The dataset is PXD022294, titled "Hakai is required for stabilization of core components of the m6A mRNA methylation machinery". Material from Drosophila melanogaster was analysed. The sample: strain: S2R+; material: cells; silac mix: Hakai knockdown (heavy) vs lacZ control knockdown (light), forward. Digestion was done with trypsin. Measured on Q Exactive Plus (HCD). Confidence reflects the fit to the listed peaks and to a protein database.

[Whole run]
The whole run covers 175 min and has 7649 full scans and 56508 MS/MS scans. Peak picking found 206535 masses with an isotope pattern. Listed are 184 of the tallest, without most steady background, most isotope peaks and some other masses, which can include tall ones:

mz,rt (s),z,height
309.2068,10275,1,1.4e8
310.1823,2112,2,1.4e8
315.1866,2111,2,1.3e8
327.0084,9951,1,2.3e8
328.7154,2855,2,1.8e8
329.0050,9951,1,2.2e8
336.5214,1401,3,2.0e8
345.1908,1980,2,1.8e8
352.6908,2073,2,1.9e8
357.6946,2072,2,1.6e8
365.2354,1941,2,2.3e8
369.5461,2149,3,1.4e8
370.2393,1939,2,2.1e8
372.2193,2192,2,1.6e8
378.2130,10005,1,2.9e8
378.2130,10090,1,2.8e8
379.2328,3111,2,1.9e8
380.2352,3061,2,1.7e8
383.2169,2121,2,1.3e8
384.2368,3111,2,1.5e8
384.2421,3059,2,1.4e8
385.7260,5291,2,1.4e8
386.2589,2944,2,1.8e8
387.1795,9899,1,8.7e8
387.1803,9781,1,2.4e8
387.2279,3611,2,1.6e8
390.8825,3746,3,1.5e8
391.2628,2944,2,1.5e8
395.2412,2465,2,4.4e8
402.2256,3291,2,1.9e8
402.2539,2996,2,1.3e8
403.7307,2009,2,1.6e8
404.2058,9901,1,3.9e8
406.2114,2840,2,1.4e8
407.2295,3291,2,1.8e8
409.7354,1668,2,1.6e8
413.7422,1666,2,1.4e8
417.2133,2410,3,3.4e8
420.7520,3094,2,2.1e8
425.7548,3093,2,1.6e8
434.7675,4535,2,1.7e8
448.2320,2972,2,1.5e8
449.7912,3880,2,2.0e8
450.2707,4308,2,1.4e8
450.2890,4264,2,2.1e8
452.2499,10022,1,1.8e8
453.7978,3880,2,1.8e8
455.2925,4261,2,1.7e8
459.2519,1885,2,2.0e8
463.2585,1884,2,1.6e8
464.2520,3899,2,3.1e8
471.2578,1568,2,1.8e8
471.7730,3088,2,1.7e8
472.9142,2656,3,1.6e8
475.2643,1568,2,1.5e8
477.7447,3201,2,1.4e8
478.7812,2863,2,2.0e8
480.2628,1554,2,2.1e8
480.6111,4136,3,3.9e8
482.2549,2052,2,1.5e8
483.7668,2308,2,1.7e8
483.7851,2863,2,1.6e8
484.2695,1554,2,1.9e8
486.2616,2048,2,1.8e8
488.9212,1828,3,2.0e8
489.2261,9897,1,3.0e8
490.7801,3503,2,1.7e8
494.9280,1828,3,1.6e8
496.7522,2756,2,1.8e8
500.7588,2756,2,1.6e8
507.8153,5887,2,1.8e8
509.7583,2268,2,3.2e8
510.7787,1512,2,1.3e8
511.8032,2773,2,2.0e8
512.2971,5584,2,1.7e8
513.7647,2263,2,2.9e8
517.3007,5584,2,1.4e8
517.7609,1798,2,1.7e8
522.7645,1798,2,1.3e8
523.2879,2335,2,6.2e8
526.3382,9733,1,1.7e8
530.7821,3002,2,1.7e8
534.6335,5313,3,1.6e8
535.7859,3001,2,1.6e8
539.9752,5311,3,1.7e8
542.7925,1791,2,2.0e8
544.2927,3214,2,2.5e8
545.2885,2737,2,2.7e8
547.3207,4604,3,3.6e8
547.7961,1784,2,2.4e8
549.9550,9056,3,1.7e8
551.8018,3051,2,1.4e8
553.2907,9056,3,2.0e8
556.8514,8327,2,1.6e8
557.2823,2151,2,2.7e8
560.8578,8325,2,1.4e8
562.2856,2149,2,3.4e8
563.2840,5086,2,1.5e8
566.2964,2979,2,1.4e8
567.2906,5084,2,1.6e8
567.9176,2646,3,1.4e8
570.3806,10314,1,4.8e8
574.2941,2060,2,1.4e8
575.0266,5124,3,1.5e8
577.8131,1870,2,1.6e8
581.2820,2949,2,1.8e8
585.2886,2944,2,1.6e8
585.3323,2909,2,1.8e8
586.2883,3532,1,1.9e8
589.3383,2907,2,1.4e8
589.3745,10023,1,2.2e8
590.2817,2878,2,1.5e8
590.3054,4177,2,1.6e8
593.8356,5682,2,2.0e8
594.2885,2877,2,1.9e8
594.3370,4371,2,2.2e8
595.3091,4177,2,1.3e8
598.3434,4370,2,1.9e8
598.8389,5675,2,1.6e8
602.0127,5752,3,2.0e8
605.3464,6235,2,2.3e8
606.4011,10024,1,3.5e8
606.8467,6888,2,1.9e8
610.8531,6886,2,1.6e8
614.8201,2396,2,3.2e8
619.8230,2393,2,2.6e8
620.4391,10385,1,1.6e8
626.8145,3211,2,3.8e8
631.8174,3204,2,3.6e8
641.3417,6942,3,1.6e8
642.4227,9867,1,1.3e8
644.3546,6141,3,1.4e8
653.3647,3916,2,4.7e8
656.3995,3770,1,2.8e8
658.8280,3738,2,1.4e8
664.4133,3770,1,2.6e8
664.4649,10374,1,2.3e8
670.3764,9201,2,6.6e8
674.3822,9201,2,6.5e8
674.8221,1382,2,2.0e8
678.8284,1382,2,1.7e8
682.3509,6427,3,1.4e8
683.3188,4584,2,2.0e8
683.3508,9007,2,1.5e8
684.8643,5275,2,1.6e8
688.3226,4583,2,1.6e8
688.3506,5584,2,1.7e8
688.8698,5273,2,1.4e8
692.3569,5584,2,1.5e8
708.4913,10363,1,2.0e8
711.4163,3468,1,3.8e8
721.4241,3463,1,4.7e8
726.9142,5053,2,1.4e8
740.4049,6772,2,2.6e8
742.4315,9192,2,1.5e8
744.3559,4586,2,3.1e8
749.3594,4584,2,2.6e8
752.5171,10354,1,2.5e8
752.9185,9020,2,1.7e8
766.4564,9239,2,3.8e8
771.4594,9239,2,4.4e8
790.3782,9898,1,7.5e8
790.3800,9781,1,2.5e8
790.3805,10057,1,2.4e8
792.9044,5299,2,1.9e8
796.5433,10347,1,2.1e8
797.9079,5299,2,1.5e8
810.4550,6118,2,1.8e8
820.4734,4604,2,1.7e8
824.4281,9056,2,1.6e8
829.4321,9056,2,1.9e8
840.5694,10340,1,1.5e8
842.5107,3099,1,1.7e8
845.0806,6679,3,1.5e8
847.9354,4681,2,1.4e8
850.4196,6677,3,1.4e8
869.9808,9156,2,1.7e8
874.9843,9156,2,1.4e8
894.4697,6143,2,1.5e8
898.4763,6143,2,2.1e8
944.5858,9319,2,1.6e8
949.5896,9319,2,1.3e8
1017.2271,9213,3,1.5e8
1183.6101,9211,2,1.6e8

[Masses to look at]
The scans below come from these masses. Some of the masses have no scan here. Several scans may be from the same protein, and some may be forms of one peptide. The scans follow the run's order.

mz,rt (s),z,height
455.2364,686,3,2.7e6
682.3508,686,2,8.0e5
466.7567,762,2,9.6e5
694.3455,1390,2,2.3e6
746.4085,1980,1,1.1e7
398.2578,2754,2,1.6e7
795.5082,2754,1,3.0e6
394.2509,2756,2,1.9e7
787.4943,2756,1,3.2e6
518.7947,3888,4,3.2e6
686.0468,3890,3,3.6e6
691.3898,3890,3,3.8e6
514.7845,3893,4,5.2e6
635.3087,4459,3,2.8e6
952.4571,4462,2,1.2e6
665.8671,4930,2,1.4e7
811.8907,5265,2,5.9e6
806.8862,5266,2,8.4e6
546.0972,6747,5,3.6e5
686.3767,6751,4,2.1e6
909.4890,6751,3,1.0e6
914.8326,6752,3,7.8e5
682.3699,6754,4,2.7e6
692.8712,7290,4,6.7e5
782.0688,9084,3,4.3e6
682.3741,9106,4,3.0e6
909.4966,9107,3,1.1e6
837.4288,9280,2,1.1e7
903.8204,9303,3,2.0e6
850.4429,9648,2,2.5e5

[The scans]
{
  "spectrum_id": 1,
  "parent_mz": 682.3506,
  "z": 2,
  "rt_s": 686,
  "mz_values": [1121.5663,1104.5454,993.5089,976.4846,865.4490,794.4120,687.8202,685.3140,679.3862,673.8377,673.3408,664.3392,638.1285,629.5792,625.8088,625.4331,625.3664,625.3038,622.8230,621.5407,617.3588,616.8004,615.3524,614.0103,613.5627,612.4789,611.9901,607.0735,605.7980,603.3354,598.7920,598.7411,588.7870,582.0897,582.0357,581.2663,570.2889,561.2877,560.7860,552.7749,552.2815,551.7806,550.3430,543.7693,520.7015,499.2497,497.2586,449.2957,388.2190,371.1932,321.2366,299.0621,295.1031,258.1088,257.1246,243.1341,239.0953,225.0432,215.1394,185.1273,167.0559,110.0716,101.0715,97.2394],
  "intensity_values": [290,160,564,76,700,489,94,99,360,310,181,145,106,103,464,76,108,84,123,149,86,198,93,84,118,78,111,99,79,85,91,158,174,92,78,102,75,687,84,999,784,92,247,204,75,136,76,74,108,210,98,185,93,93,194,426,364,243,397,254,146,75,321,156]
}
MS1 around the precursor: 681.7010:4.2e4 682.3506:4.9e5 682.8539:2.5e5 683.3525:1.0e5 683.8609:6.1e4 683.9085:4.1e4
Marked peaks: y1 at 185.13, y2 at 321.24, y3 at 449.30, y4 at 550.34, y5 at 679.39, y6 at 794.41, y7 at 865.45, y8 at 993.51, y8++ at 497.26, y9 at 1121.57, y9++ at 561.29, y10++ at 625.81, b2 at 243.13, b3 at 371.19, b4 at 499.25, b5 at 570.29, b6 at 685.31, y8-NH3 at 976.48, y9-NH3 at 1104.55, y9-NH3++ at 552.77, y10-H2O++ at 616.80, b5-H2O at 552.28, a2 at 215.14, precursor-H2O++ at 673.34, precursor-NH3++ at 673.84, internal QQ at 257.12, internal EQ at 258.11, imm(Q) at 101.07
Top candidate: LEQQADETQK[Label:13C(6)15N(2)]R[Label:13C(6)15N(4)] - confident
Source protein: CDK5RAP3 protein homolog (CG30291, Q95SK3)

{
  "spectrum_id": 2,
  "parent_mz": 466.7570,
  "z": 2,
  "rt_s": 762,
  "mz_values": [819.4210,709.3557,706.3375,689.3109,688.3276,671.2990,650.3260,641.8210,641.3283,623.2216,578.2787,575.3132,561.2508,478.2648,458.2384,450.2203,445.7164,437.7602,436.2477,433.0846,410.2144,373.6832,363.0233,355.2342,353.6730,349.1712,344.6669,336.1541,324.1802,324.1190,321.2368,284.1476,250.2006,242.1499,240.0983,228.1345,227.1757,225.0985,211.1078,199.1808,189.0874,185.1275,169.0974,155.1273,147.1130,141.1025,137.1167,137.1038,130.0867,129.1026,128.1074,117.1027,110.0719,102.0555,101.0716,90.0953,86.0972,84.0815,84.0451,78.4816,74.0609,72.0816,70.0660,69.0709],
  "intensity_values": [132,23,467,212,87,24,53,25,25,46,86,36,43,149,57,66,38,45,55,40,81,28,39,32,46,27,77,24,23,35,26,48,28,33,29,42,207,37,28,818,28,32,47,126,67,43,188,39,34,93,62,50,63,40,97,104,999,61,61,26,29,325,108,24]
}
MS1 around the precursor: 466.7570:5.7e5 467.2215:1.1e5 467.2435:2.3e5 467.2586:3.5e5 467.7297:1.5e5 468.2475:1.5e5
Marked peaks: y1 at 147.11, y3 at 349.17, y4 at 450.22, y5 at 578.28, y6 at 706.34, y6++ at 353.67, y7 at 819.42, y7++ at 410.21, b2 at 227.18, b3 at 355.23, y1-H2O at 129.10, y1-NH3 at 130.09, y5-NH3 at 561.25, y6-H2O at 688.33, y6-NH3 at 689.31, y6-H2O++ at 344.67, a2 at 199.18, precursor-NH3++ at 458.24, internal TS at 189.09, internal IQ at 242.15, imm(T) at 74.06, imm(Q-NH3) at 84.05, imm(K-NH3) at 84.08, imm(L/I) at 86.10, imm(Q) at 101.07
Top candidate: IIQQTSDK - confident
Source protein: CDK5RAP3 protein homolog (CG30291, Q95SK3)

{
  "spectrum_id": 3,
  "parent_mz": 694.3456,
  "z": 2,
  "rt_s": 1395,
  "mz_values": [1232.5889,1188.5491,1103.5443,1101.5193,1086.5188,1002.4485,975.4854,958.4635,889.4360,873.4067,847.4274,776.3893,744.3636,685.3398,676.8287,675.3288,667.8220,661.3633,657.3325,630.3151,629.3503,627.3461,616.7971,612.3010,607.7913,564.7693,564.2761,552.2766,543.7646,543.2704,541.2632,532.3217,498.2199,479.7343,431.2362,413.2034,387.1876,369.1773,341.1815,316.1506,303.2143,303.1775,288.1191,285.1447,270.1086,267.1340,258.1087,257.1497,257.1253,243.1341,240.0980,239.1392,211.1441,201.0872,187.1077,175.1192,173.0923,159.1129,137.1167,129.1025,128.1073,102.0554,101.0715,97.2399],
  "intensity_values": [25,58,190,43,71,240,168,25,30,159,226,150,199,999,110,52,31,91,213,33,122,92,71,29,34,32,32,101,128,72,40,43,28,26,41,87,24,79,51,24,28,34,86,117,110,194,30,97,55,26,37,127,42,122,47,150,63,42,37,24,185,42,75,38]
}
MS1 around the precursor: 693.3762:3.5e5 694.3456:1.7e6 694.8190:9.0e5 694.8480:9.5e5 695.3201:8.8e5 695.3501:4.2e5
Marked peaks: y1 at 175.12, y2 at 303.21, y4 at 532.32, y5 at 661.36, y6 at 776.39, y7 at 847.43, y8 at 975.49, y9 at 1103.54, y9++ at 552.28, y10 at 1232.59, y10++ at 616.80, b2 at 285.14, b3 at 413.20, b4 at 541.26, b5 at 612.30, y8-NH3 at 958.46, y8-NH3++ at 479.73, y9-NH3 at 1086.52, y9-H2O++ at 543.27, y9-NH3++ at 543.76, y10-H2O++ at 607.79, b2-H2O at 267.13, a1 at 128.11, a2 at 257.15, precursor-H2O++ at 685.34, internal EQ-H2O at 240.10, internal QQ at 257.13, internal EQ at 258.11, imm(Q) at 101.07, imm(E) at 102.06
Top candidate: [Acetyl]-LEQQADETQKR - probable
Source protein: CDK5RAP3 protein homolog (CG30291, Q95SK3)

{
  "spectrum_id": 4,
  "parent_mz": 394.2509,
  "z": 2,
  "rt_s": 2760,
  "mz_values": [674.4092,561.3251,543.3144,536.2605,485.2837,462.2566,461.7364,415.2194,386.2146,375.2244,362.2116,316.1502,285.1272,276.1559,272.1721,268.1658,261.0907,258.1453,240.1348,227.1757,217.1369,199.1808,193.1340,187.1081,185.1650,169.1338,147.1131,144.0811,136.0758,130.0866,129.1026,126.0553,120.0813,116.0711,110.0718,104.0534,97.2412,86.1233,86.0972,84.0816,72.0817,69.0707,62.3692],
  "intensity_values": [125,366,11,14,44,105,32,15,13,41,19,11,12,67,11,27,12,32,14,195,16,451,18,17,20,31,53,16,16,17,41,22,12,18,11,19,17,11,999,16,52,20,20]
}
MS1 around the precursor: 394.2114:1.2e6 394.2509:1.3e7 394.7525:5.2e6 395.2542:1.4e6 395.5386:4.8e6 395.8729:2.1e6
Marked peaks: y1 at 147.11, y2 at 276.16, y3 at 375.22, y4 at 462.26, y5 at 561.33, y6 at 674.41, b2 at 227.18, y1-H2O at 129.10, y1-NH3 at 130.09, y2-H2O at 258.15, y5-H2O at 543.31, a2 at 199.18, internal VS at 187.11, internal SVE at 316.15, internal VSVE at 415.22, imm(V) at 72.08, imm(K-NH3) at 84.08, imm(L/I) at 86.10
Top candidate: ILVSVEK - confident
Source protein: CDK5RAP3 protein homolog (CG30291, Q95SK3)

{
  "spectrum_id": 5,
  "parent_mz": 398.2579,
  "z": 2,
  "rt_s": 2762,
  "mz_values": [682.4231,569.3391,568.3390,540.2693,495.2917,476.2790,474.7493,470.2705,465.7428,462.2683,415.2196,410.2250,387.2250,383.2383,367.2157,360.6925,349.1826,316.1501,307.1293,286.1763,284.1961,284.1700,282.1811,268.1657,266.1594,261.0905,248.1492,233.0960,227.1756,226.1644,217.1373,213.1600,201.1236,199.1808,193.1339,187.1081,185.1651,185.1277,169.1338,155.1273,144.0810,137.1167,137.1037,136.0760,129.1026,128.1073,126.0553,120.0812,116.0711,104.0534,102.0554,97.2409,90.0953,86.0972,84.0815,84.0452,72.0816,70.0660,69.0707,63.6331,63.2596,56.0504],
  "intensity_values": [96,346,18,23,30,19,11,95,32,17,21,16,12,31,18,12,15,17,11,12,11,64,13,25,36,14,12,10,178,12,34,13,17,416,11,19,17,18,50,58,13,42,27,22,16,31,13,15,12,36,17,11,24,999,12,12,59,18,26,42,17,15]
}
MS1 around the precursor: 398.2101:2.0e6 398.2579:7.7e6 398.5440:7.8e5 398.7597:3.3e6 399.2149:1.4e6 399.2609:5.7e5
Against scan 4, this peptide measures about 8.01 Da heavier. Shared peaks include that scan's b2. Shifted by that mass: scan 4's y1 to 155.13, y2 to 284.17, y3 to 383.24, y4 to 470.27, y5 to 569.34.
Marked peaks: y1 at 155.13, y2 at 284.17, y3 at 383.24, y4 at 470.27, y5 at 569.34, y6 at 682.42, b2 at 227.18, y1-H2O at 137.12, y2-H2O at 266.16, a2 at 199.18, internal LV-CO at 185.17, internal VS at 187.11, internal LV at 213.16, internal VSV-H2O at 268.17, internal VSV at 286.18, internal SVE at 316.15, internal VSVE at 415.22, imm(V) at 72.08, imm(E-H2O) at 84.05, imm(L/I) at 86.10, imm(E) at 102.06
Top candidate: ILVSVEK[Label:13C(6)15N(2)] - confident
Source protein: CDK5RAP3 protein homolog (CG30291, Q95SK3)

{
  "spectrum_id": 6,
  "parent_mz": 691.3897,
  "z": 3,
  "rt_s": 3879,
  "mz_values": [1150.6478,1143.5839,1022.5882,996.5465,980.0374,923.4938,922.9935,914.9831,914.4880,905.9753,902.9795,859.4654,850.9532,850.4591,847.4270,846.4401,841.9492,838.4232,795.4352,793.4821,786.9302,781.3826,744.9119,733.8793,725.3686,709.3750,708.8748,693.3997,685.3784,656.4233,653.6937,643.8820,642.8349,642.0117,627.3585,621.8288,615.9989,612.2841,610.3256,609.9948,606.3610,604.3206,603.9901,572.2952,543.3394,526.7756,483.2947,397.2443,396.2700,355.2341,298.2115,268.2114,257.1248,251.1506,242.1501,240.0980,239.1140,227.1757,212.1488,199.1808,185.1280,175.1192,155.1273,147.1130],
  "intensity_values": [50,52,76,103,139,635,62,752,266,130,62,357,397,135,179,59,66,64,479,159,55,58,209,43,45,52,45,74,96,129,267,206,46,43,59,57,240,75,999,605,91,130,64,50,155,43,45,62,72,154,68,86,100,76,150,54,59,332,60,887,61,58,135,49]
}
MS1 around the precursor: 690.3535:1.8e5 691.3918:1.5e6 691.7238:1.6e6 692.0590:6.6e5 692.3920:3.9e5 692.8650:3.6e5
Relative to scan 2, the neutral mass is about 1139.65 Da heavier. Shared peaks include that scan's b2 and b3. Moved by the same mass, divided by the ion's charge: scan 2's y6++ to 923.49 (y15++ here), y7++ to 980.04 (y16++ here).
Marked peaks: y1 at 155.13, y2 at 268.21, y3 at 396.27, y4 at 543.34, y5 at 656.42, y6 at 793.48, y6++ at 397.24, y8 at 1022.59, y9 at 1150.65, y10++ at 643.88, y12++ at 744.91, y13++ at 795.44, y14++ at 859.47, y15++ at 923.49, y15+++ at 616.00, y16++ at 980.04, y16+++ at 653.69, b2 at 227.18, b3 at 355.23, b4 at 483.29, b12++ at 708.87, b15++ at 902.98, y13-NH3++ at 786.93, y14-H2O++ at 850.46, y14-NH3++ at 850.95, y15-H2O++ at 914.49, y15-NH3++ at 914.98, a2 at 199.18, precursor-H2O+++ at 685.38, internal IQ at 242.15, internal HL at 251.15, internal QQ at 257.12, b12++ isotope at 709.38
Top candidate: IIQQTSDK[Label:13C(6)15N(2)]QTQHLFQLK[Label:13C(6)15N(2)] - confident
Source protein: CDK5RAP3 protein homolog (CG30291, Q95SK3)

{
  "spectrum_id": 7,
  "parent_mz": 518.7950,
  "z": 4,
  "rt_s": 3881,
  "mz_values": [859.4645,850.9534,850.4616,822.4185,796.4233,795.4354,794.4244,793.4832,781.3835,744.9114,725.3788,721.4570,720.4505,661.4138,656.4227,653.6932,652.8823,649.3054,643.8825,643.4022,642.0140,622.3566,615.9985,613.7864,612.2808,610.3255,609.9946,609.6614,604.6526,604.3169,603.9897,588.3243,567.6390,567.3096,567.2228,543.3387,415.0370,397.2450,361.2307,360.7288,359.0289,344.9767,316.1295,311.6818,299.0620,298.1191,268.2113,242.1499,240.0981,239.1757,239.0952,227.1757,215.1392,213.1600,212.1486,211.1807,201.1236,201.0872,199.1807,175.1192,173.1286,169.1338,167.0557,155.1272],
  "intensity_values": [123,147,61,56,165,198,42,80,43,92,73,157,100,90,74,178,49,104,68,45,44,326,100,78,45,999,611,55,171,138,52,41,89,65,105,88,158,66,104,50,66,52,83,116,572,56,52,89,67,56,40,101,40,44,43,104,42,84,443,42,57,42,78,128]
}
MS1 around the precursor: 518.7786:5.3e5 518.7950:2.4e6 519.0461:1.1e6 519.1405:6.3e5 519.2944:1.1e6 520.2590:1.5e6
The same neutral mass as scan 6, at another charge and at about the same time. The peaks in common include scan 6's y6, y6++, y10++, y12++, y13++, y14++, y15+++ and y16+++.
Marked peaks: y1 at 155.13, y2 at 268.21, y4 at 543.34, y5 at 656.42, y6 at 793.48, y6++ at 397.25, y10++ at 643.88, y12++ at 744.91, y13++ at 795.44, y14++ at 859.46, y15+++ at 616.00, y16+++ at 653.69, b2 at 227.18, y14-H2O++ at 850.46, y14-NH3++ at 850.95, b5-NH3 at 567.31, a2 at 199.18
Top candidate: IIQQTSDK[Label:13C(6)15N(2)]QTQHLFQLK[Label:13C(6)15N(2)] - confident
Source protein: CDK5RAP3 protein homolog (CG30291, Q95SK3)

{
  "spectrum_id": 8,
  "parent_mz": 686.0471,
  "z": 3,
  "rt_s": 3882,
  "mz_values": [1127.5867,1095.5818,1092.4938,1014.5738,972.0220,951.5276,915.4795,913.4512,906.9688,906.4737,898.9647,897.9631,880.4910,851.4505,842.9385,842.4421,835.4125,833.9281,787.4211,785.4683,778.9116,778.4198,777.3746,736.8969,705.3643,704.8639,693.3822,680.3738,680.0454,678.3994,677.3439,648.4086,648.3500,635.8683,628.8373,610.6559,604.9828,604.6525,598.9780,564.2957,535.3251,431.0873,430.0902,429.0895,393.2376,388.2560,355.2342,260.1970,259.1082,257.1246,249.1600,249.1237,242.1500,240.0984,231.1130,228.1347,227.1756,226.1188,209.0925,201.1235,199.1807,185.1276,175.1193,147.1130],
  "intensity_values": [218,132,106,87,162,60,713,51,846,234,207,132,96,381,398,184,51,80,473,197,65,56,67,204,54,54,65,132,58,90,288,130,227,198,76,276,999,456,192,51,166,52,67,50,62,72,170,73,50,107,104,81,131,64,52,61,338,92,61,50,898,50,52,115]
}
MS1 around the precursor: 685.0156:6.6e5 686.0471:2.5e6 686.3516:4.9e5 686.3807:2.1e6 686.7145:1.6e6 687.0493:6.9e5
Against scan 6, this peptide measures about 16.03 Da lighter. Recurring here: that scan's b2 and b3. Shifted by that mass, divided by the ion's charge: that scan's y10++ to 635.87, y12++ to 736.90, y13++ to 787.42, y14++ to 851.45, y15++ to 915.48.
Marked peaks: y1 at 147.11, y2 at 260.20, y3 at 388.26, y4 at 535.33, y5 at 648.41, y6 at 785.47, y6++ at 393.24, y8 at 1014.57, y10++ at 635.87, y11++ at 693.38, y12++ at 736.90, y13++ at 787.42, y14++ at 851.45, y15++ at 915.48, y15+++ at 610.66, y16++ at 972.02, y16+++ at 648.35, b2 at 227.18, b3 at 355.23, b12++ at 704.86, b15++ at 898.96, y13-H2O++ at 778.42, y13-NH3++ at 778.91, y14-H2O++ at 842.44, y14-NH3++ at 842.94, y15-H2O++ at 906.47, y15-NH3++ at 906.97, a2 at 199.18, precursor-H2O+++ at 680.05, precursor-NH3+++ at 680.37, internal IQ at 242.15, internal QQ at 257.12, b12++ isotope at 705.36
Top candidate: IIQQTSDKQTQHLFQLK - confident
Source protein: CDK5RAP3 protein homolog (CG30291, Q95SK3)

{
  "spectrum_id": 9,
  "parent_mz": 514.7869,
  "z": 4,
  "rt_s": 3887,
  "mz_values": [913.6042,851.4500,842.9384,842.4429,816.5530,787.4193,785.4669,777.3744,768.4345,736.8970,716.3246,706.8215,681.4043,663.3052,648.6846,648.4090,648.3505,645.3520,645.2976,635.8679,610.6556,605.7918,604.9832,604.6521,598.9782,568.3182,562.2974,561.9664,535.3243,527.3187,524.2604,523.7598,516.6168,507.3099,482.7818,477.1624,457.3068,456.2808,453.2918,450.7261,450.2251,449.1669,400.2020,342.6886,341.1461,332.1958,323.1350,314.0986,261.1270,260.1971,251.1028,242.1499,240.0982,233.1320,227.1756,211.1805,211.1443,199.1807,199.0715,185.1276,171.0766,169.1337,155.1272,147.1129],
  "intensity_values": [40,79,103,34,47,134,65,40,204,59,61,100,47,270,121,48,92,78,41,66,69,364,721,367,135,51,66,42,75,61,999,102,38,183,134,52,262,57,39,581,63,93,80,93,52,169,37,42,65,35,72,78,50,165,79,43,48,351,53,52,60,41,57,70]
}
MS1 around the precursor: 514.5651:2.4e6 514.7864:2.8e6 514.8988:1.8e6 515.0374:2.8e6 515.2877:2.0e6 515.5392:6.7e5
Same neutral mass as scan 8, in a different charge state and at about the same time. The peaks in common include scan 8's y5, y6, y10++, y12++, y13++, y14++, y15+++ and y16+++.
Marked peaks: y1 at 147.11, y2 at 260.20, y4 at 535.32, y5 at 648.41, y6 at 785.47, y10++ at 635.87, y12++ at 736.90, y13++ at 787.42, y14++ at 851.45, y15+++ at 610.66, y16+++ at 648.35, b2 at 227.18, y6-NH3 at 768.43, y14-H2O++ at 842.44, y14-NH3++ at 842.94, a2 at 199.18, y16+++ isotope at 648.68
Top candidate: IIQQTSDKQTQHLFQLK - confident
Source protein: CDK5RAP3 protein homolog (CG30291, Q95SK3)

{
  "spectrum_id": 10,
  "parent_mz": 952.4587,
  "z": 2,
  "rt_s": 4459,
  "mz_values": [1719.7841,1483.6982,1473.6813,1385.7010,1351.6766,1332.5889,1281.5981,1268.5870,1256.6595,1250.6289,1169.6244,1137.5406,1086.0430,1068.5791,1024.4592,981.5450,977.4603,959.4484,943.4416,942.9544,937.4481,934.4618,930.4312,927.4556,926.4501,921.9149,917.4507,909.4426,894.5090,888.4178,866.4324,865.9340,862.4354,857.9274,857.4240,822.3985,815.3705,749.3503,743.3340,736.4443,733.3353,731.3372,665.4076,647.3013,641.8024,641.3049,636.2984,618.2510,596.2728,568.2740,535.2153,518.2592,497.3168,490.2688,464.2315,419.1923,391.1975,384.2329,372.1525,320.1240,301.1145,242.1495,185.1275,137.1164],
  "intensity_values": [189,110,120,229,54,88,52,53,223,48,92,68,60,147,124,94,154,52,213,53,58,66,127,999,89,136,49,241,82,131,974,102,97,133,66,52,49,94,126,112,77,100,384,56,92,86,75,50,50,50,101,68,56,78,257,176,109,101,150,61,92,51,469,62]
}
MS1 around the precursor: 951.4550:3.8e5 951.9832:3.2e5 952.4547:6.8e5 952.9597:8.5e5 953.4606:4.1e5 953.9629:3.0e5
Marked peaks: y1 at 185.13, y7 at 927.46, y14++ at 866.43, b3 at 301.11, b4 at 372.15, b5 at 535.22, b7 at 749.35, b8 at 862.44, b9 at 977.46, b15 at 1719.78, y7-H2O at 909.44, y11-H2O at 1351.68, y14-H2O++ at 857.42, y14-NH3++ at 857.93, b6-H2O at 618.25, b7-H2O at 731.34, b9-H2O at 959.45
Top candidate: GDQAYTLLDSPNYR[Label:13C(6)15N(4)]DR[Label:13C(6)15N(4)] - confident
Source protein: CDK5RAP3 protein homolog (CG30291, Q95SK3)

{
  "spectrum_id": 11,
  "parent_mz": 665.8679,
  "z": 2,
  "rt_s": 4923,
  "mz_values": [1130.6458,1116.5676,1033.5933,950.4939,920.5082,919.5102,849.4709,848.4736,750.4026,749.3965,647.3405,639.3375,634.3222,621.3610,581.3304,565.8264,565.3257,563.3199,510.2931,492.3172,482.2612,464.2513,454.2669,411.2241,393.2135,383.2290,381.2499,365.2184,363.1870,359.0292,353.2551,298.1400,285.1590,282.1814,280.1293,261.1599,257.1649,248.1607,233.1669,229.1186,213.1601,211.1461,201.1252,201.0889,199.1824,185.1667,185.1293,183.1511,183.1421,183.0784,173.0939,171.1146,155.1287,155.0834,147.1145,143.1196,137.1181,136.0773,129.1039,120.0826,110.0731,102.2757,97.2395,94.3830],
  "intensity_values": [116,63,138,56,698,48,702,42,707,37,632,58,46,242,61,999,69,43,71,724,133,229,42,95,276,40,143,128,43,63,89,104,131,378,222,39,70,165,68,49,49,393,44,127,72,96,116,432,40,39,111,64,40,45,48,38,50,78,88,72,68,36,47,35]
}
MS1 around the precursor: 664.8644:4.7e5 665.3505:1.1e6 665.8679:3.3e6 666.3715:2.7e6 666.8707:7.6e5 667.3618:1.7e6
Marked peaks: y1 at 185.13, y4 at 492.32, y5 at 621.36, y6 at 750.40, y7 at 849.47, y8 at 920.51, y9 at 1033.59, y10 at 1130.65, y10++ at 565.83, b2 at 201.09, b3 at 298.14, b4 at 411.22, b5 at 482.26, b6 at 581.33, b2-H2O at 183.08, b3-H2O at 280.13, b4-H2O at 393.21, b5-H2O at 464.25, b6-H2O at 563.32, a2 at 173.09, a4 at 383.23, a5 at 454.27, internal AV-CO at 143.12, internal AV at 171.11, internal PL-CO at 183.15, internal VE-CO at 201.13, internal PL at 211.15, internal VE at 229.12, internal APL at 282.18, internal PLAV at 381.25, internal PLAVE at 510.29, internal PLAVEE at 639.34
Top candidate: EAPLAVEEPPIR[Label:13C(6)15N(4)] - confident
Source protein: CDK5RAP3 protein homolog (CG30291, Q95SK3)

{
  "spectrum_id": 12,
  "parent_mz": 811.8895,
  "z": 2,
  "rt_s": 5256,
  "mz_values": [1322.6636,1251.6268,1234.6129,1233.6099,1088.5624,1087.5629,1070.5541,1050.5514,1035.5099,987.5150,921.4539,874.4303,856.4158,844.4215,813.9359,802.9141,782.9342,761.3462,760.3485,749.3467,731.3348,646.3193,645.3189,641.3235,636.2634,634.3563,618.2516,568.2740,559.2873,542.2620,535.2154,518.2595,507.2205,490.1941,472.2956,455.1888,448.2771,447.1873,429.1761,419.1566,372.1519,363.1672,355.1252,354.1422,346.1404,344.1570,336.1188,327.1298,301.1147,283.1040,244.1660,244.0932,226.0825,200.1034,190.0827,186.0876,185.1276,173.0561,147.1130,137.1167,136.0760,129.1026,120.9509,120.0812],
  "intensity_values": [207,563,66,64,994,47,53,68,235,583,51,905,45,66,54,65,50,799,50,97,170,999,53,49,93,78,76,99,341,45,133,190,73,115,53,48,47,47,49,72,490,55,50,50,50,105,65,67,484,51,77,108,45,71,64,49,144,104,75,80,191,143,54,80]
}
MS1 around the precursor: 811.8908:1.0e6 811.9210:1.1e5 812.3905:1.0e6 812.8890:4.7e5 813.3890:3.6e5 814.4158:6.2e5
Compared with scan 10, this peptide measures about 281.14 Da lighter. Recurring here: scan 10's b3, b4, b5, b7 and y1. Shifted by that mass: that scan's y7 to 646.32 (y5 here).
Marked peaks: y1 at 185.13, y4 at 559.29, y5 at 646.32, y6 at 761.35, y7 at 874.43, y8 at 987.52, y9 at 1088.56, y10 at 1251.63, y11 at 1322.66, b2 at 173.06, b3 at 301.11, b4 at 372.15, b5 at 535.22, b6 at 636.26, b7 at 749.35, y4-NH3 at 542.26, y7-H2O at 856.42, y9-H2O at 1070.55, y10-H2O at 1233.61, b3-H2O at 283.10, b4-H2O at 354.14, b4-NH3 at 355.13, b6-H2O at 618.25, b7-H2O at 731.33, b8-H2O at 844.42, a4 at 344.16, a5 at 507.22, internal QA at 200.10, internal DQ at 244.09, internal QAY at 363.17, imm(Y) at 136.08, y10-H2O isotope at 1234.61
Top candidate: GDQAYTLLDSPNYR[Label:13C(6)15N(4)] - confident
Source protein: CDK5RAP3 protein homolog (CG30291, Q95SK3)

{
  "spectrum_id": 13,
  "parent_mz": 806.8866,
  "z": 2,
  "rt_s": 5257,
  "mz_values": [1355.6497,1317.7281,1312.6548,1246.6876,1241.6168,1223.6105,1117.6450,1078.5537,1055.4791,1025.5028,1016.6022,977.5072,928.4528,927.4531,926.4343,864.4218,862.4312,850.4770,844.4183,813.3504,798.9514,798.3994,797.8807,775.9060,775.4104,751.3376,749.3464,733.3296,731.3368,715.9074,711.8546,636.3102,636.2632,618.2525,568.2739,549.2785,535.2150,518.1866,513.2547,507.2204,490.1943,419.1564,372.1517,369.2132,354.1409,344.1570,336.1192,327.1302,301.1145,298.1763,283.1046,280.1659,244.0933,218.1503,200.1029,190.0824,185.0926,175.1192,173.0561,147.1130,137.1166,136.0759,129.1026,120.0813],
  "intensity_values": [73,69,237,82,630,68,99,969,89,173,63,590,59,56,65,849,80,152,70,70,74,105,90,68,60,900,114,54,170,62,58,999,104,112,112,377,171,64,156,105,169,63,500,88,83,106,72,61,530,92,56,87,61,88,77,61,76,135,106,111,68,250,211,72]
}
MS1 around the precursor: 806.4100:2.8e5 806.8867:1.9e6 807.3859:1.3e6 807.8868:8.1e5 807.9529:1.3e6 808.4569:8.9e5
Relative to scan 12, the neutral mass is about 10.01 Da lighter. Shared peaks include scan 12's b2, b3, b4, b5, b6 and b7. Shifted by that mass: scan 12's y1 to 175.12, y4 to 549.28, y5 to 636.31, y6 to 751.34, y7 to 864.42.
Marked peaks: y1 at 175.12, y4 at 549.28, y5 at 636.31, y6 at 751.34, y7 at 864.42, y8 at 977.51, y9 at 1078.55, y10 at 1241.62, y11 at 1312.65, b2 at 173.06, b3 at 301.11, b4 at 372.15, b5 at 535.22, b6 at 636.26, b7 at 749.35, b8 at 862.43, y6-H2O at 733.33, y10-H2O at 1223.61, y12-H2O++ at 711.85, b3-H2O at 283.10, b4-H2O at 354.14, b5-NH3 at 518.19, b6-H2O at 618.25, b7-H2O at 731.34, b8-H2O at 844.42, a4 at 344.16, a5 at 507.22, precursor-H2O++ at 797.88, internal SP at 185.09, internal QA at 200.10, internal DQ at 244.09, imm(Y) at 136.08
Top candidate: GDQAYTLLDSPNYR - confident
Source protein: CDK5RAP3 protein homolog (CG30291, Q95SK3)

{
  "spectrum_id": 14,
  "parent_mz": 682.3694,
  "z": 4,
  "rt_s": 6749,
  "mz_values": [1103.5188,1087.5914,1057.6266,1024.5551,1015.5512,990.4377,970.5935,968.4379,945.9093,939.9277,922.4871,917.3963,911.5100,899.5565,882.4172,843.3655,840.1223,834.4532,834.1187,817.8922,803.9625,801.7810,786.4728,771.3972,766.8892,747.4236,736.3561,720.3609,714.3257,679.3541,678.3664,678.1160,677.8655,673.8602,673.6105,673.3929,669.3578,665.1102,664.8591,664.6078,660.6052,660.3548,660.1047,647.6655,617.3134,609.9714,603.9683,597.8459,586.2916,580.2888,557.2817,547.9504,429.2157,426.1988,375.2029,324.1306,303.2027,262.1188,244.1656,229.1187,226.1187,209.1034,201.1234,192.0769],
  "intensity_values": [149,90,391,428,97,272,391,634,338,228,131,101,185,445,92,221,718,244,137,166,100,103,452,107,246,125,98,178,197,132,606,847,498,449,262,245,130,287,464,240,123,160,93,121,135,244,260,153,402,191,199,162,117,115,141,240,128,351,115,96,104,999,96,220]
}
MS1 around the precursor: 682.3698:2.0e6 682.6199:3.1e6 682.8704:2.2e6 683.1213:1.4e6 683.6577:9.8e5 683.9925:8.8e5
Marked peaks: y3 at 303.20, y6 at 673.39, y7 at 786.47, y8 at 899.56, y9 at 970.59, y10 at 1057.63, y11++ at 597.85, y14++ at 747.42, y15++ at 803.96, y17++ at 911.51, y19++ at 1024.56, y22+++ at 801.78, y23+++ at 840.12, y24++++ at 664.61, b2 at 209.10, b3 at 324.13, b6 at 679.35, b11++ at 617.31, b12++ at 673.86, b14++ at 766.89, b15+++ at 557.28, b16+++ at 586.29, b17+++ at 609.97, b18+++ at 647.67, y19-H2O++ at 1015.55, b10-NH3 at 1103.52, precursor-H2O++++ at 677.87, precursor-NH3++++ at 678.12, internal DL-CO at 201.12, internal DL at 229.12, y24++++ isotope at 664.86, y24++++ 2nd isotope at 665.11, precursor-NH3++++ isotope at 678.37
Top candidate: AHDLNKPESQILADHSALLEQLGVK - confident
Source protein: CDK5RAP3 protein homolog (CG30291, Q95SK3)

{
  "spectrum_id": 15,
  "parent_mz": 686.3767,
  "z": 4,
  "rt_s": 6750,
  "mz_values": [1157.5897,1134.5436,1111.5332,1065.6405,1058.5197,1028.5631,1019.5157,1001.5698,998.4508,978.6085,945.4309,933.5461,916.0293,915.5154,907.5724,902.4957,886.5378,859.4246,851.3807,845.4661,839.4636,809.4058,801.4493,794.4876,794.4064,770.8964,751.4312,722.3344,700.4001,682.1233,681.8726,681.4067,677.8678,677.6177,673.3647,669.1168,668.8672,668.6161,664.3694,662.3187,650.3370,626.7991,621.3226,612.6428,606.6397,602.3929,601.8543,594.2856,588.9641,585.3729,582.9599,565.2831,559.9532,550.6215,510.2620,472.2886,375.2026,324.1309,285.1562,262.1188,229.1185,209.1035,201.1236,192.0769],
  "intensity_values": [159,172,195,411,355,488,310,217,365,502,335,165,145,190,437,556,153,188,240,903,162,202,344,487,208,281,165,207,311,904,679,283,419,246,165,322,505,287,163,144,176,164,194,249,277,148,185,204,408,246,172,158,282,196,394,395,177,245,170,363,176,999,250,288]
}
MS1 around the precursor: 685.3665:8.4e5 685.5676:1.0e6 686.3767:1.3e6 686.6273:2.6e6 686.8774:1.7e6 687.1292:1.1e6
Compared with scan 14, the neutral mass is about 16.03 Da heavier. Recurring here: that scan's b2 and b3. Moved by the same mass, divided by the ion's charge: scan 14's y23+++ to 845.47, y24++++ to 668.62.
Marked peaks: y6 at 681.41, y7 at 794.49, y8 at 907.57, y9 at 978.61, y10 at 1065.64, y11++ at 601.85, y14++ at 751.43, y17++ at 915.52, y19++ at 1028.56, y23+++ at 845.47, y24++++ at 668.62, b2 at 209.10, b3 at 324.13, b11++ at 621.32, b12++ at 677.87, b14++ at 770.90, b15+++ at 559.95, b16+++ at 588.96, b17+++ at 612.64, b18+++ at 650.34, b10-NH3 at 1111.53, precursor-H2O++++ at 681.87, precursor-NH3++++ at 682.12, internal DL-CO at 201.12, internal DL at 229.12, y24++++ isotope at 668.87, y24++++ 2nd isotope at 669.12
Top candidate: AHDLNK[Label:13C(6)15N(2)]PESQILADHSALLEQLGVK[Label:13C(6)15N(2)] - confident
Source protein: CDK5RAP3 protein homolog (CG30291, Q95SK3)

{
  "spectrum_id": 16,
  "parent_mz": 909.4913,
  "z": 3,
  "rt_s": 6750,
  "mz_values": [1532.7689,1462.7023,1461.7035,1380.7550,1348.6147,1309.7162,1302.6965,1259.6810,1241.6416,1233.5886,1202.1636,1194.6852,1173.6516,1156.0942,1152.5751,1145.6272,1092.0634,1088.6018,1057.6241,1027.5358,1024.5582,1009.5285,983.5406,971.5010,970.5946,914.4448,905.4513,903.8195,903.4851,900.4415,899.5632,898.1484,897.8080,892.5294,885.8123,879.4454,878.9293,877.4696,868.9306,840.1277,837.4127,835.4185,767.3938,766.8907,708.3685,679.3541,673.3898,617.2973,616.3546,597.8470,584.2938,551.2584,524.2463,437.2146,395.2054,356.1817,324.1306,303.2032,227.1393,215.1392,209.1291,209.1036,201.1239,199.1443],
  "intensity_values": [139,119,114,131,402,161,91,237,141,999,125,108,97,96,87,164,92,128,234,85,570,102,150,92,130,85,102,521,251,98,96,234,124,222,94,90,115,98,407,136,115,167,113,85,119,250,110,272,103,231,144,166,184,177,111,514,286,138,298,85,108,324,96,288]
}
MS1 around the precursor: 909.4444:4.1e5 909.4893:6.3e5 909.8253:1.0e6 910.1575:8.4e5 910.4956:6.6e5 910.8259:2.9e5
The same neutral mass as scan 14, in a different charge state and at about the same time. Shared peaks include scan 14's y3, y6, y8, y9, y10, y11++, y19++ and y23+++.
Marked peaks: y3 at 303.20, y6 at 673.39, y8 at 899.56, y9 at 970.59, y10 at 1057.62, y11 at 1194.69, y11++ at 597.85, y12 at 1309.72, y13 at 1380.76, y19++ at 1024.56, y20++ at 1088.60, y21++ at 1145.63, y22++ at 1202.16, y23++ at 1259.68, y23+++ at 840.13, y24+++ at 885.81, b2 at 209.10, b3 at 324.13, b4 at 437.21, b5 at 551.26, b6 at 679.35, b8 at 905.45, b14 at 1532.77, b14++ at 766.89, b15++ at 835.42, b16++ at 878.93, b17++ at 914.44, b19++ at 1027.54, b20++ at 1092.06, b21++ at 1156.09, precursor-H2O+++ at 903.49, precursor-NH3+++ at 903.82, b14++ isotope at 767.39
Top candidate: AHDLNKPESQILADHSALLEQLGVK - confident
Source protein: CDK5RAP3 protein homolog (CG30291, Q95SK3)

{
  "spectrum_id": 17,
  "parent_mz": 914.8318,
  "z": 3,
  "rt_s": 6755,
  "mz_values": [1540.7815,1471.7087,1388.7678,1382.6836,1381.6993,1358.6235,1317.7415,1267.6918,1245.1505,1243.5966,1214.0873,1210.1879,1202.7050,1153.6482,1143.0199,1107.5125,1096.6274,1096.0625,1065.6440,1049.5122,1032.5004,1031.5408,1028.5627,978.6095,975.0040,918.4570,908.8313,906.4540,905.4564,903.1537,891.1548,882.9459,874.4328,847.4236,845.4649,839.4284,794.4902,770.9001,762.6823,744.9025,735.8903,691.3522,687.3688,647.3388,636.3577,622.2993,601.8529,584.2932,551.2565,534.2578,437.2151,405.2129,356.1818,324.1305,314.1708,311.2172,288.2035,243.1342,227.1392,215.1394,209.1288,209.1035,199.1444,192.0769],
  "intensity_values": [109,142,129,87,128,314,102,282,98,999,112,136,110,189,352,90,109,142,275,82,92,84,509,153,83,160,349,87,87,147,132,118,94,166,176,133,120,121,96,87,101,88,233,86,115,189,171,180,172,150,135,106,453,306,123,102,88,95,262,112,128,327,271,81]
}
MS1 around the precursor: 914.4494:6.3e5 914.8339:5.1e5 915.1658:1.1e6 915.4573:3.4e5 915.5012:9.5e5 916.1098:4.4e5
The same neutral mass as scan 15, at another charge and at about the same time. Recurring here: that scan's b3, b14++, y7, y9, y10, y11++, y19++ and y23+++.
Marked peaks: y3 at 311.22, y7 at 794.49, y9 at 978.61, y10 at 1065.64, y11 at 1202.71, y11++ at 601.85, y12 at 1317.74, y13 at 1388.77, y19++ at 1028.56, y20++ at 1096.63, y21++ at 1153.65, y22++ at 1210.19, y23++ at 1267.69, y23+++ at 845.46, y24+++ at 891.15, b2 at 209.10, b3 at 324.13, b4 at 437.22, b5 at 551.26, b6 at 687.37, b14 at 1540.78, b14++ at 770.90, b15++ at 839.43, b16++ at 882.95, b17++ at 918.46, b18++ at 975.00, b19++ at 1031.54, b20++ at 1096.06, b23++ at 1245.15, b16-NH3++ at 874.43, precursor-H2O+++ at 908.83, internal LE-CO at 215.14, internal LE at 243.13
Top candidate: AHDLNK[Label:13C(6)15N(2)]PESQILADHSALLEQLGVK[Label:13C(6)15N(2)] - confident
Source protein: CDK5RAP3 protein homolog (CG30291, Q95SK3)

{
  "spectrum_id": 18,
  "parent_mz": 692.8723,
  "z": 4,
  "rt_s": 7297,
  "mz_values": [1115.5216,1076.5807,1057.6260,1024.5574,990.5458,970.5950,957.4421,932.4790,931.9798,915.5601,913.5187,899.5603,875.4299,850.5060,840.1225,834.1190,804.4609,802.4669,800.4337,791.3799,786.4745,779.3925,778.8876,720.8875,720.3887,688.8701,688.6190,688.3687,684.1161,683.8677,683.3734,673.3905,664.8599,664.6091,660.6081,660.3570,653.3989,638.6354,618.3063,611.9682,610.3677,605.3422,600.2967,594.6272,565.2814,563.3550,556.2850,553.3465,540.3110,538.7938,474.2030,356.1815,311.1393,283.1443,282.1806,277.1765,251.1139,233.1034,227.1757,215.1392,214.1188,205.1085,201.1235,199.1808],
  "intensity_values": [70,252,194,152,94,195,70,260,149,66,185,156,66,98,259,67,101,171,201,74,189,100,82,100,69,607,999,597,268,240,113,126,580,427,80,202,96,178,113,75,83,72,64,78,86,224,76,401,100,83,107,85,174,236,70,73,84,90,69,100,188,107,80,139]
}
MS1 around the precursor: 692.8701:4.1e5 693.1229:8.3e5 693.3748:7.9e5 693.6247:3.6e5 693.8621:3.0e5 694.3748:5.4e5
Marked peaks: y6 at 673.39, y7 at 786.47, y8 at 899.56, y9 at 970.60, y10 at 1057.63, y19++ at 1024.56, y19+++ at 683.37, y23+++ at 840.12, y24++++ at 664.61, b2 at 251.11, b16+++ at 600.30, b2-H2O at 233.10, b14-H2O++ at 778.89, precursor-H2O++++ at 688.37, precursor-NH3++++ at 688.62, y24++++ isotope at 664.86, precursor-NH3++++ isotope at 688.87, b14-H2O++ isotope at 779.39
Top candidate: [Acetyl]-AHDLNKPESQILADHSALLEQLGVK - unlikely
Source protein: CDK5RAP3 protein homolog (CG30291, Q95SK3), if the peptide is right

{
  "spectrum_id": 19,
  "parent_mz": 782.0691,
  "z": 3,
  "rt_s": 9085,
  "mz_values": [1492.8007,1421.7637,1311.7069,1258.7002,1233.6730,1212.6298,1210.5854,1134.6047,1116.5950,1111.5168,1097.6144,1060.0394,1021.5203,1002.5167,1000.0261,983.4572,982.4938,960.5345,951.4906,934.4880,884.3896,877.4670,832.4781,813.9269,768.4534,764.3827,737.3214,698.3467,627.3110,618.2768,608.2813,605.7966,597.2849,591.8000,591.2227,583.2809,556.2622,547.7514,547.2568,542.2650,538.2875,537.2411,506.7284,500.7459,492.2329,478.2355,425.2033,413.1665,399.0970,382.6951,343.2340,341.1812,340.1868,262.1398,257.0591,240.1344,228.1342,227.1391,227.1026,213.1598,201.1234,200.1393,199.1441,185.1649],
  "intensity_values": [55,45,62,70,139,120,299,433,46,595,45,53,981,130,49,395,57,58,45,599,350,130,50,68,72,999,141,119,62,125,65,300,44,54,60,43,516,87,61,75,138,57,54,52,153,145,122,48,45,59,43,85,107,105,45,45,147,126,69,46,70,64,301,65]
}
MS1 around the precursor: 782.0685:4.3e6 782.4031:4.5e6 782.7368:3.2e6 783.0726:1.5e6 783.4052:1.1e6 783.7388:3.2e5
Marked peaks: y2 at 262.14, y3 at 425.20, y4 at 538.29, y6 at 764.38, y6++ at 382.70, y7 at 877.47, y8 at 934.49, y9 at 1021.52, y10 at 1134.60, y11 at 1233.67, b5 at 537.24, b6 at 608.28, b7 at 737.32, b8 at 884.39, b9 at 983.46, b9++ at 492.23, b10 at 1111.52, b10++ at 556.26, b11 at 1210.59, b11++ at 605.80, y10-H2O at 1116.60, b10-H2O++ at 547.26, b10-NH3++ at 547.75, b11-NH3++ at 597.28, b18-H2O++ at 951.49, internal VL-CO at 185.16, internal NL-CO at 200.14, internal LS at 201.12, internal VL at 213.16, internal PE at 227.10, internal NL at 228.13, internal LPE at 340.19, internal PELYD at 618.28
Top candidate: GDNLHAEFVQVLSGLPELYDK - confident
Source protein: CDK5RAP3 protein homolog (CG30291, Q95SK3)

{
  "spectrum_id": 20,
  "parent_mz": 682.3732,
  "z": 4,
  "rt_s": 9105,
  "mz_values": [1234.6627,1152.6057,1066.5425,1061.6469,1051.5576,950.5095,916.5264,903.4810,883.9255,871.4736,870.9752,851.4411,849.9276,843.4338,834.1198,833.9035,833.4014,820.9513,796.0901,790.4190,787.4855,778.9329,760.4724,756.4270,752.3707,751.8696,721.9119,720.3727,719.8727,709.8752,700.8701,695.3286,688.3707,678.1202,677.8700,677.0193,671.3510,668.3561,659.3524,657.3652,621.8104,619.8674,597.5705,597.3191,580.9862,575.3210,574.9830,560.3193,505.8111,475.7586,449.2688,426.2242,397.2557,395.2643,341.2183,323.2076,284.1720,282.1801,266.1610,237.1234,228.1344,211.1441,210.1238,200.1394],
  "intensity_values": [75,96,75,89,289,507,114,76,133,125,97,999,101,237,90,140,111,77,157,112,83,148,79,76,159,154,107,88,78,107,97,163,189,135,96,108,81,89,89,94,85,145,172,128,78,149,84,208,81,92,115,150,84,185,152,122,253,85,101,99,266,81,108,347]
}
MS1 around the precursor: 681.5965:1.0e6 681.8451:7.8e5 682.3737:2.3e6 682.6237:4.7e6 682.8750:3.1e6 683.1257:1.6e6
Marked peaks: y2 at 284.17, y3 at 397.26, y4 at 560.32, y6 at 851.44, y6++ at 426.22, y7 at 950.51, y7++ at 475.76, y8 at 1051.56, y9 at 1152.61, y14++ at 849.93, y20+++ at 796.09, y20++++ at 597.32, b2 at 228.13, b3 at 341.22, y2-H2O at 266.16, y5-NH3 at 671.35, b2-H2O at 210.12, b3-H2O at 323.21, b7-H2O at 760.47, b8-H2O++ at 449.27, b9-H2O++ at 505.81, b11-H2O++ at 619.87, b13-H2O++ at 721.91, b14-H2O++ at 778.93, a2 at 200.14, precursor-H2O++++ at 677.87, precursor-NH3++++ at 678.12, internal LP at 211.14, y20++++ isotope at 597.57
Top candidate: QVLPILNHLVEFGNTTVYQYIHK - confident
Source protein: CDK5RAP3 protein homolog (CG30291, Q95SK3)

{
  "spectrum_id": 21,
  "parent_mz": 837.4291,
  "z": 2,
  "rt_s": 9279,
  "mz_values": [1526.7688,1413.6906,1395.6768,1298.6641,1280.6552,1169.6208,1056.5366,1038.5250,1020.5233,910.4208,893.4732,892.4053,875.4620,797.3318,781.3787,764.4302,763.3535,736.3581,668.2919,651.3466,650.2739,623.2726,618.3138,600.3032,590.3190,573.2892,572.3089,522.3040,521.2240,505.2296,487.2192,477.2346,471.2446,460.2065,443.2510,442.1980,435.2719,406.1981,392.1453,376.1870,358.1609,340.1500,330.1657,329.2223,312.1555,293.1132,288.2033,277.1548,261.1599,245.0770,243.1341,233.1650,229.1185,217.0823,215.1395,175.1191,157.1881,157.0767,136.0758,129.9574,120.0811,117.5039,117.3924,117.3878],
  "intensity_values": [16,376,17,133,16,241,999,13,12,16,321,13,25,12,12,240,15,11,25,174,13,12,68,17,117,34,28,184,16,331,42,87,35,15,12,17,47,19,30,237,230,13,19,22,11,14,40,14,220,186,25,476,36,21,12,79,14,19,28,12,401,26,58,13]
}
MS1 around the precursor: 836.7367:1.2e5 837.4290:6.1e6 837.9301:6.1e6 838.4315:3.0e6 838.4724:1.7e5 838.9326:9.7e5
Marked peaks: y1 at 175.12, y2 at 288.20, y3 at 435.27, y4 at 522.30, y5 at 651.35, y6 at 764.43, y7 at 893.47, y8 at 1056.54, y9 at 1169.62, y10 at 1298.66, y11 at 1413.69, y12 at 1526.77, b2 at 261.16, b3 at 376.19, b4 at 505.23, b5 at 618.31, b6 at 781.38, b7 at 910.42, y7-H2O at 875.46, y8-H2O at 1038.53, y10-H2O at 1280.66, y11-H2O at 1395.68, b4-H2O at 487.22, b5-H2O at 600.30, b7-H2O at 892.41, a2 at 233.17, a4 at 477.23, a5 at 590.32, internal EI-CO at 215.14, internal ES at 217.08, internal LD at 229.12, internal EI at 243.13, internal DE at 245.08, internal IY at 277.15, internal YE at 293.11, internal LES-H2O at 312.16, internal LES at 330.17, internal LDE-H2O at 340.15, internal LDE at 358.16, internal EIY at 406.20, internal LDEI at 471.24, internal DEIY at 521.22, imm(F) at 120.08, imm(Y) at 136.08
Top candidate: FLDEIYELESFLR - confident
Source protein: CDK5RAP3 protein homolog (CG30291, Q95SK3)

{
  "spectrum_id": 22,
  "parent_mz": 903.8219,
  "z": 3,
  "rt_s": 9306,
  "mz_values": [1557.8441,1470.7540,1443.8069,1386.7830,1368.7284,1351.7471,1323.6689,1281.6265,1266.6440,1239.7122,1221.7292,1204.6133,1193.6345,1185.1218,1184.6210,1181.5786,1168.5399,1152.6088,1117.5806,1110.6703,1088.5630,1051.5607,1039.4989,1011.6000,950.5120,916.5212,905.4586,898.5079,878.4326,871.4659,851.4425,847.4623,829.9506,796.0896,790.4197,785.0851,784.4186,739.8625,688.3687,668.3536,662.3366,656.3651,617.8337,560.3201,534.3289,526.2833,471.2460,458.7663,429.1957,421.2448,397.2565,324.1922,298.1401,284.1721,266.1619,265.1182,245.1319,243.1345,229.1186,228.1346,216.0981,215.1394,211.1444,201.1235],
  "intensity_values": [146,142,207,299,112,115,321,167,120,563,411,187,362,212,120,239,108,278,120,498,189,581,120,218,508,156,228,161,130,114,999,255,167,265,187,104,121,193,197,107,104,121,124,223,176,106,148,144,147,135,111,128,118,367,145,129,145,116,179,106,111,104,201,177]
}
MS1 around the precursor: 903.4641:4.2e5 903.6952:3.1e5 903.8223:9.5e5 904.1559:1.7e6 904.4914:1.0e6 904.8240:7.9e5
Against scan 20, this peptide measures about 17.02 Da lighter. The peaks in common include that scan's y2, y3, y4, y6, y7, y8, y9 and y20+++. Moved by the same mass: scan 20's b3 to 324.19.
Marked peaks: y2 at 284.17, y3 at 397.26, y4 at 560.32, y6 at 851.44, y7 at 950.51, y8 at 1051.56, y8++ at 526.28, y9 at 1152.61, y10 at 1266.64, y11 at 1323.67, y11++ at 662.34, y18++ at 1088.56, y20++ at 1193.63, y20+++ at 796.09, b3 at 324.19, b4 at 421.24, b5 at 534.33, b8 at 898.51, b9 at 1011.60, b10 at 1110.67, b11 at 1239.71, b12 at 1386.78, b13 at 1443.81, b14 at 1557.84, b15++ at 829.95, y2-H2O at 266.16, y20-H2O++ at 1184.62, y20-NH3++ at 1185.12, b16-H2O++ at 871.47, internal TV at 201.12, internal LP at 211.14, internal NT at 216.10, internal LN at 228.13, internal VE at 229.12
Top candidate: [Gln->pyro-Glu]-QVLPILNHLVEFGNTTVYQYIHK - confident
Source protein: CDK5RAP3 protein homolog (CG30291, Q95SK3)

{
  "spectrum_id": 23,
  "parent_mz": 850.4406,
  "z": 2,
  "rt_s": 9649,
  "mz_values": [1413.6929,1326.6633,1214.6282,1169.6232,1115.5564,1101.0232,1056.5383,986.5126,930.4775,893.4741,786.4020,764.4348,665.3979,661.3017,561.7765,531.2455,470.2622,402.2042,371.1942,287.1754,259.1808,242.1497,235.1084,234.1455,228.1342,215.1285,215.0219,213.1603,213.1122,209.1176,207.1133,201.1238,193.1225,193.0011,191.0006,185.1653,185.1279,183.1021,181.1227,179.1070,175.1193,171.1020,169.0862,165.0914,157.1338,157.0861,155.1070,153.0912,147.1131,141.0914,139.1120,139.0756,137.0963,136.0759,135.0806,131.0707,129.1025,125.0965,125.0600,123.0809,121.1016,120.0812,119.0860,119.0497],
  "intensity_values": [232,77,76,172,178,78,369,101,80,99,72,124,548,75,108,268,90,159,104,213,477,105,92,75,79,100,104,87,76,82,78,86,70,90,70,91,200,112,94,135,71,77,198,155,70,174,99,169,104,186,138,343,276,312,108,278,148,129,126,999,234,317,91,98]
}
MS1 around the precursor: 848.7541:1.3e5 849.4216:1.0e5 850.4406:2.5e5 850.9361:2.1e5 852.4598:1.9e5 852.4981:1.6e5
Relative to scan 21, the neutral mass is about 26.02 Da heavier. Shared peaks include scan 21's y1, y6, y7, y8, y9 and y11. Moved by the same mass: scan 21's b2 to 287.18, b3 to 402.20, b4 to 531.25.
Marked peaks: y1 at 175.12, y6 at 764.43, y7 at 893.47, y8 at 1056.54, y9 at 1169.62, y11 at 1413.69, b2 at 287.18, b3 at 402.20, b4 at 531.25, a2 at 259.18, imm(F) at 120.08, imm(Y) at 136.08
Top candidate: [Delta:H(2)C(2)]-FLDEIYELESFLR - likely
Source protein: CDK5RAP3 protein homolog (CG30291, Q95SK3), if the peptide is right

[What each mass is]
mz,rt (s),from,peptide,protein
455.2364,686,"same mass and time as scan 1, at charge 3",LEQQADETQK[Label:13C(6)15N(2)]R[Label:13C(6)15N(4)],CG30291
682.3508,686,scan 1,LEQQADETQK[Label:13C(6)15N(2)]R[Label:13C(6)15N(4)],CG30291
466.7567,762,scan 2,IIQQTSDK,CG30291
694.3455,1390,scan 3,[Acetyl]-LEQQADETQKR,CG30291
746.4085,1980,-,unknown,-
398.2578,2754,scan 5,ILVSVEK[Label:13C(6)15N(2)],CG30291
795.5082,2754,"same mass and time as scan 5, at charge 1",ILVSVEK[Label:13C(6)15N(2)],CG30291
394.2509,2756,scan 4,ILVSVEK,CG30291
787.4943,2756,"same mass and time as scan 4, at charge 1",ILVSVEK,CG30291
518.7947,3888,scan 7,IIQQTSDK[Label:13C(6)15N(2)]QTQHLFQLK[Label:13C(6)15N(2)],CG30291
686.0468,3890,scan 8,IIQQTSDKQTQHLFQLK,CG30291
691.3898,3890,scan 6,IIQQTSDK[Label:13C(6)15N(2)]QTQHLFQLK[Label:13C(6)15N(2)],CG30291
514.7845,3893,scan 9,IIQQTSDKQTQHLFQLK,CG30291
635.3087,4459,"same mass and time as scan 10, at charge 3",GDQAYTLLDSPNYR[Label:13C(6)15N(4)]DR[Label:13C(6)15N(4)],CG30291
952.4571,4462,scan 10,GDQAYTLLDSPNYR[Label:13C(6)15N(4)]DR[Label:13C(6)15N(4)],CG30291
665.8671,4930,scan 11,EAPLAVEEPPIR[Label:13C(6)15N(4)],CG30291
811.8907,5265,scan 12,GDQAYTLLDSPNYR[Label:13C(6)15N(4)],CG30291
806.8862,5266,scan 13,GDQAYTLLDSPNYR,CG30291
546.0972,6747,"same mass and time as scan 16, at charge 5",AHDLNKPESQILADHSALLEQLGVK,CG30291
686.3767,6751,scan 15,AHDLNK[Label:13C(6)15N(2)]PESQILADHSALLEQLGVK[Label:13C(6)15N(2)],CG30291
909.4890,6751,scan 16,AHDLNKPESQILADHSALLEQLGVK,CG30291
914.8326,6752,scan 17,AHDLNK[Label:13C(6)15N(2)]PESQILADHSALLEQLGVK[Label:13C(6)15N(2)],CG30291
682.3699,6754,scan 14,AHDLNKPESQILADHSALLEQLGVK,CG30291
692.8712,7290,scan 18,[Acetyl]-AHDLNKPESQILADHSALLEQLGVK (only a guess),"CG30291, if the peptide is right"
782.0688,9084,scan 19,GDNLHAEFVQVLSGLPELYDK,CG30291
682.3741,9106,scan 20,QVLPILNHLVEFGNTTVYQYIHK,CG30291
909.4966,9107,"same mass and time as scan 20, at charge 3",QVLPILNHLVEFGNTTVYQYIHK,CG30291
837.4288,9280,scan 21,FLDEIYELESFLR,CG30291
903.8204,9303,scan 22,[Gln->pyro-Glu]-QVLPILNHLVEFGNTTVYQYIHK,CG30291
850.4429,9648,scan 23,[Delta:H(2)C(2)]-FLDEIYELESFLR (uncertain),"CG30291, if the peptide is right"

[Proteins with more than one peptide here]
- Scans 1, 2, 3, 4, 5, 6, 7, 8, 9, 10, 11, 12, 13, 14, 15, 16, 17, 19, 20, 21 and 22: 11 peptides of CDK5RAP3 protein homolog (CG30291, Q95SK3). These scans cover residues 135-191, 214-248, 342-370 and 404-427 of its 509 residues. Scans 18 and 23 may belong here too.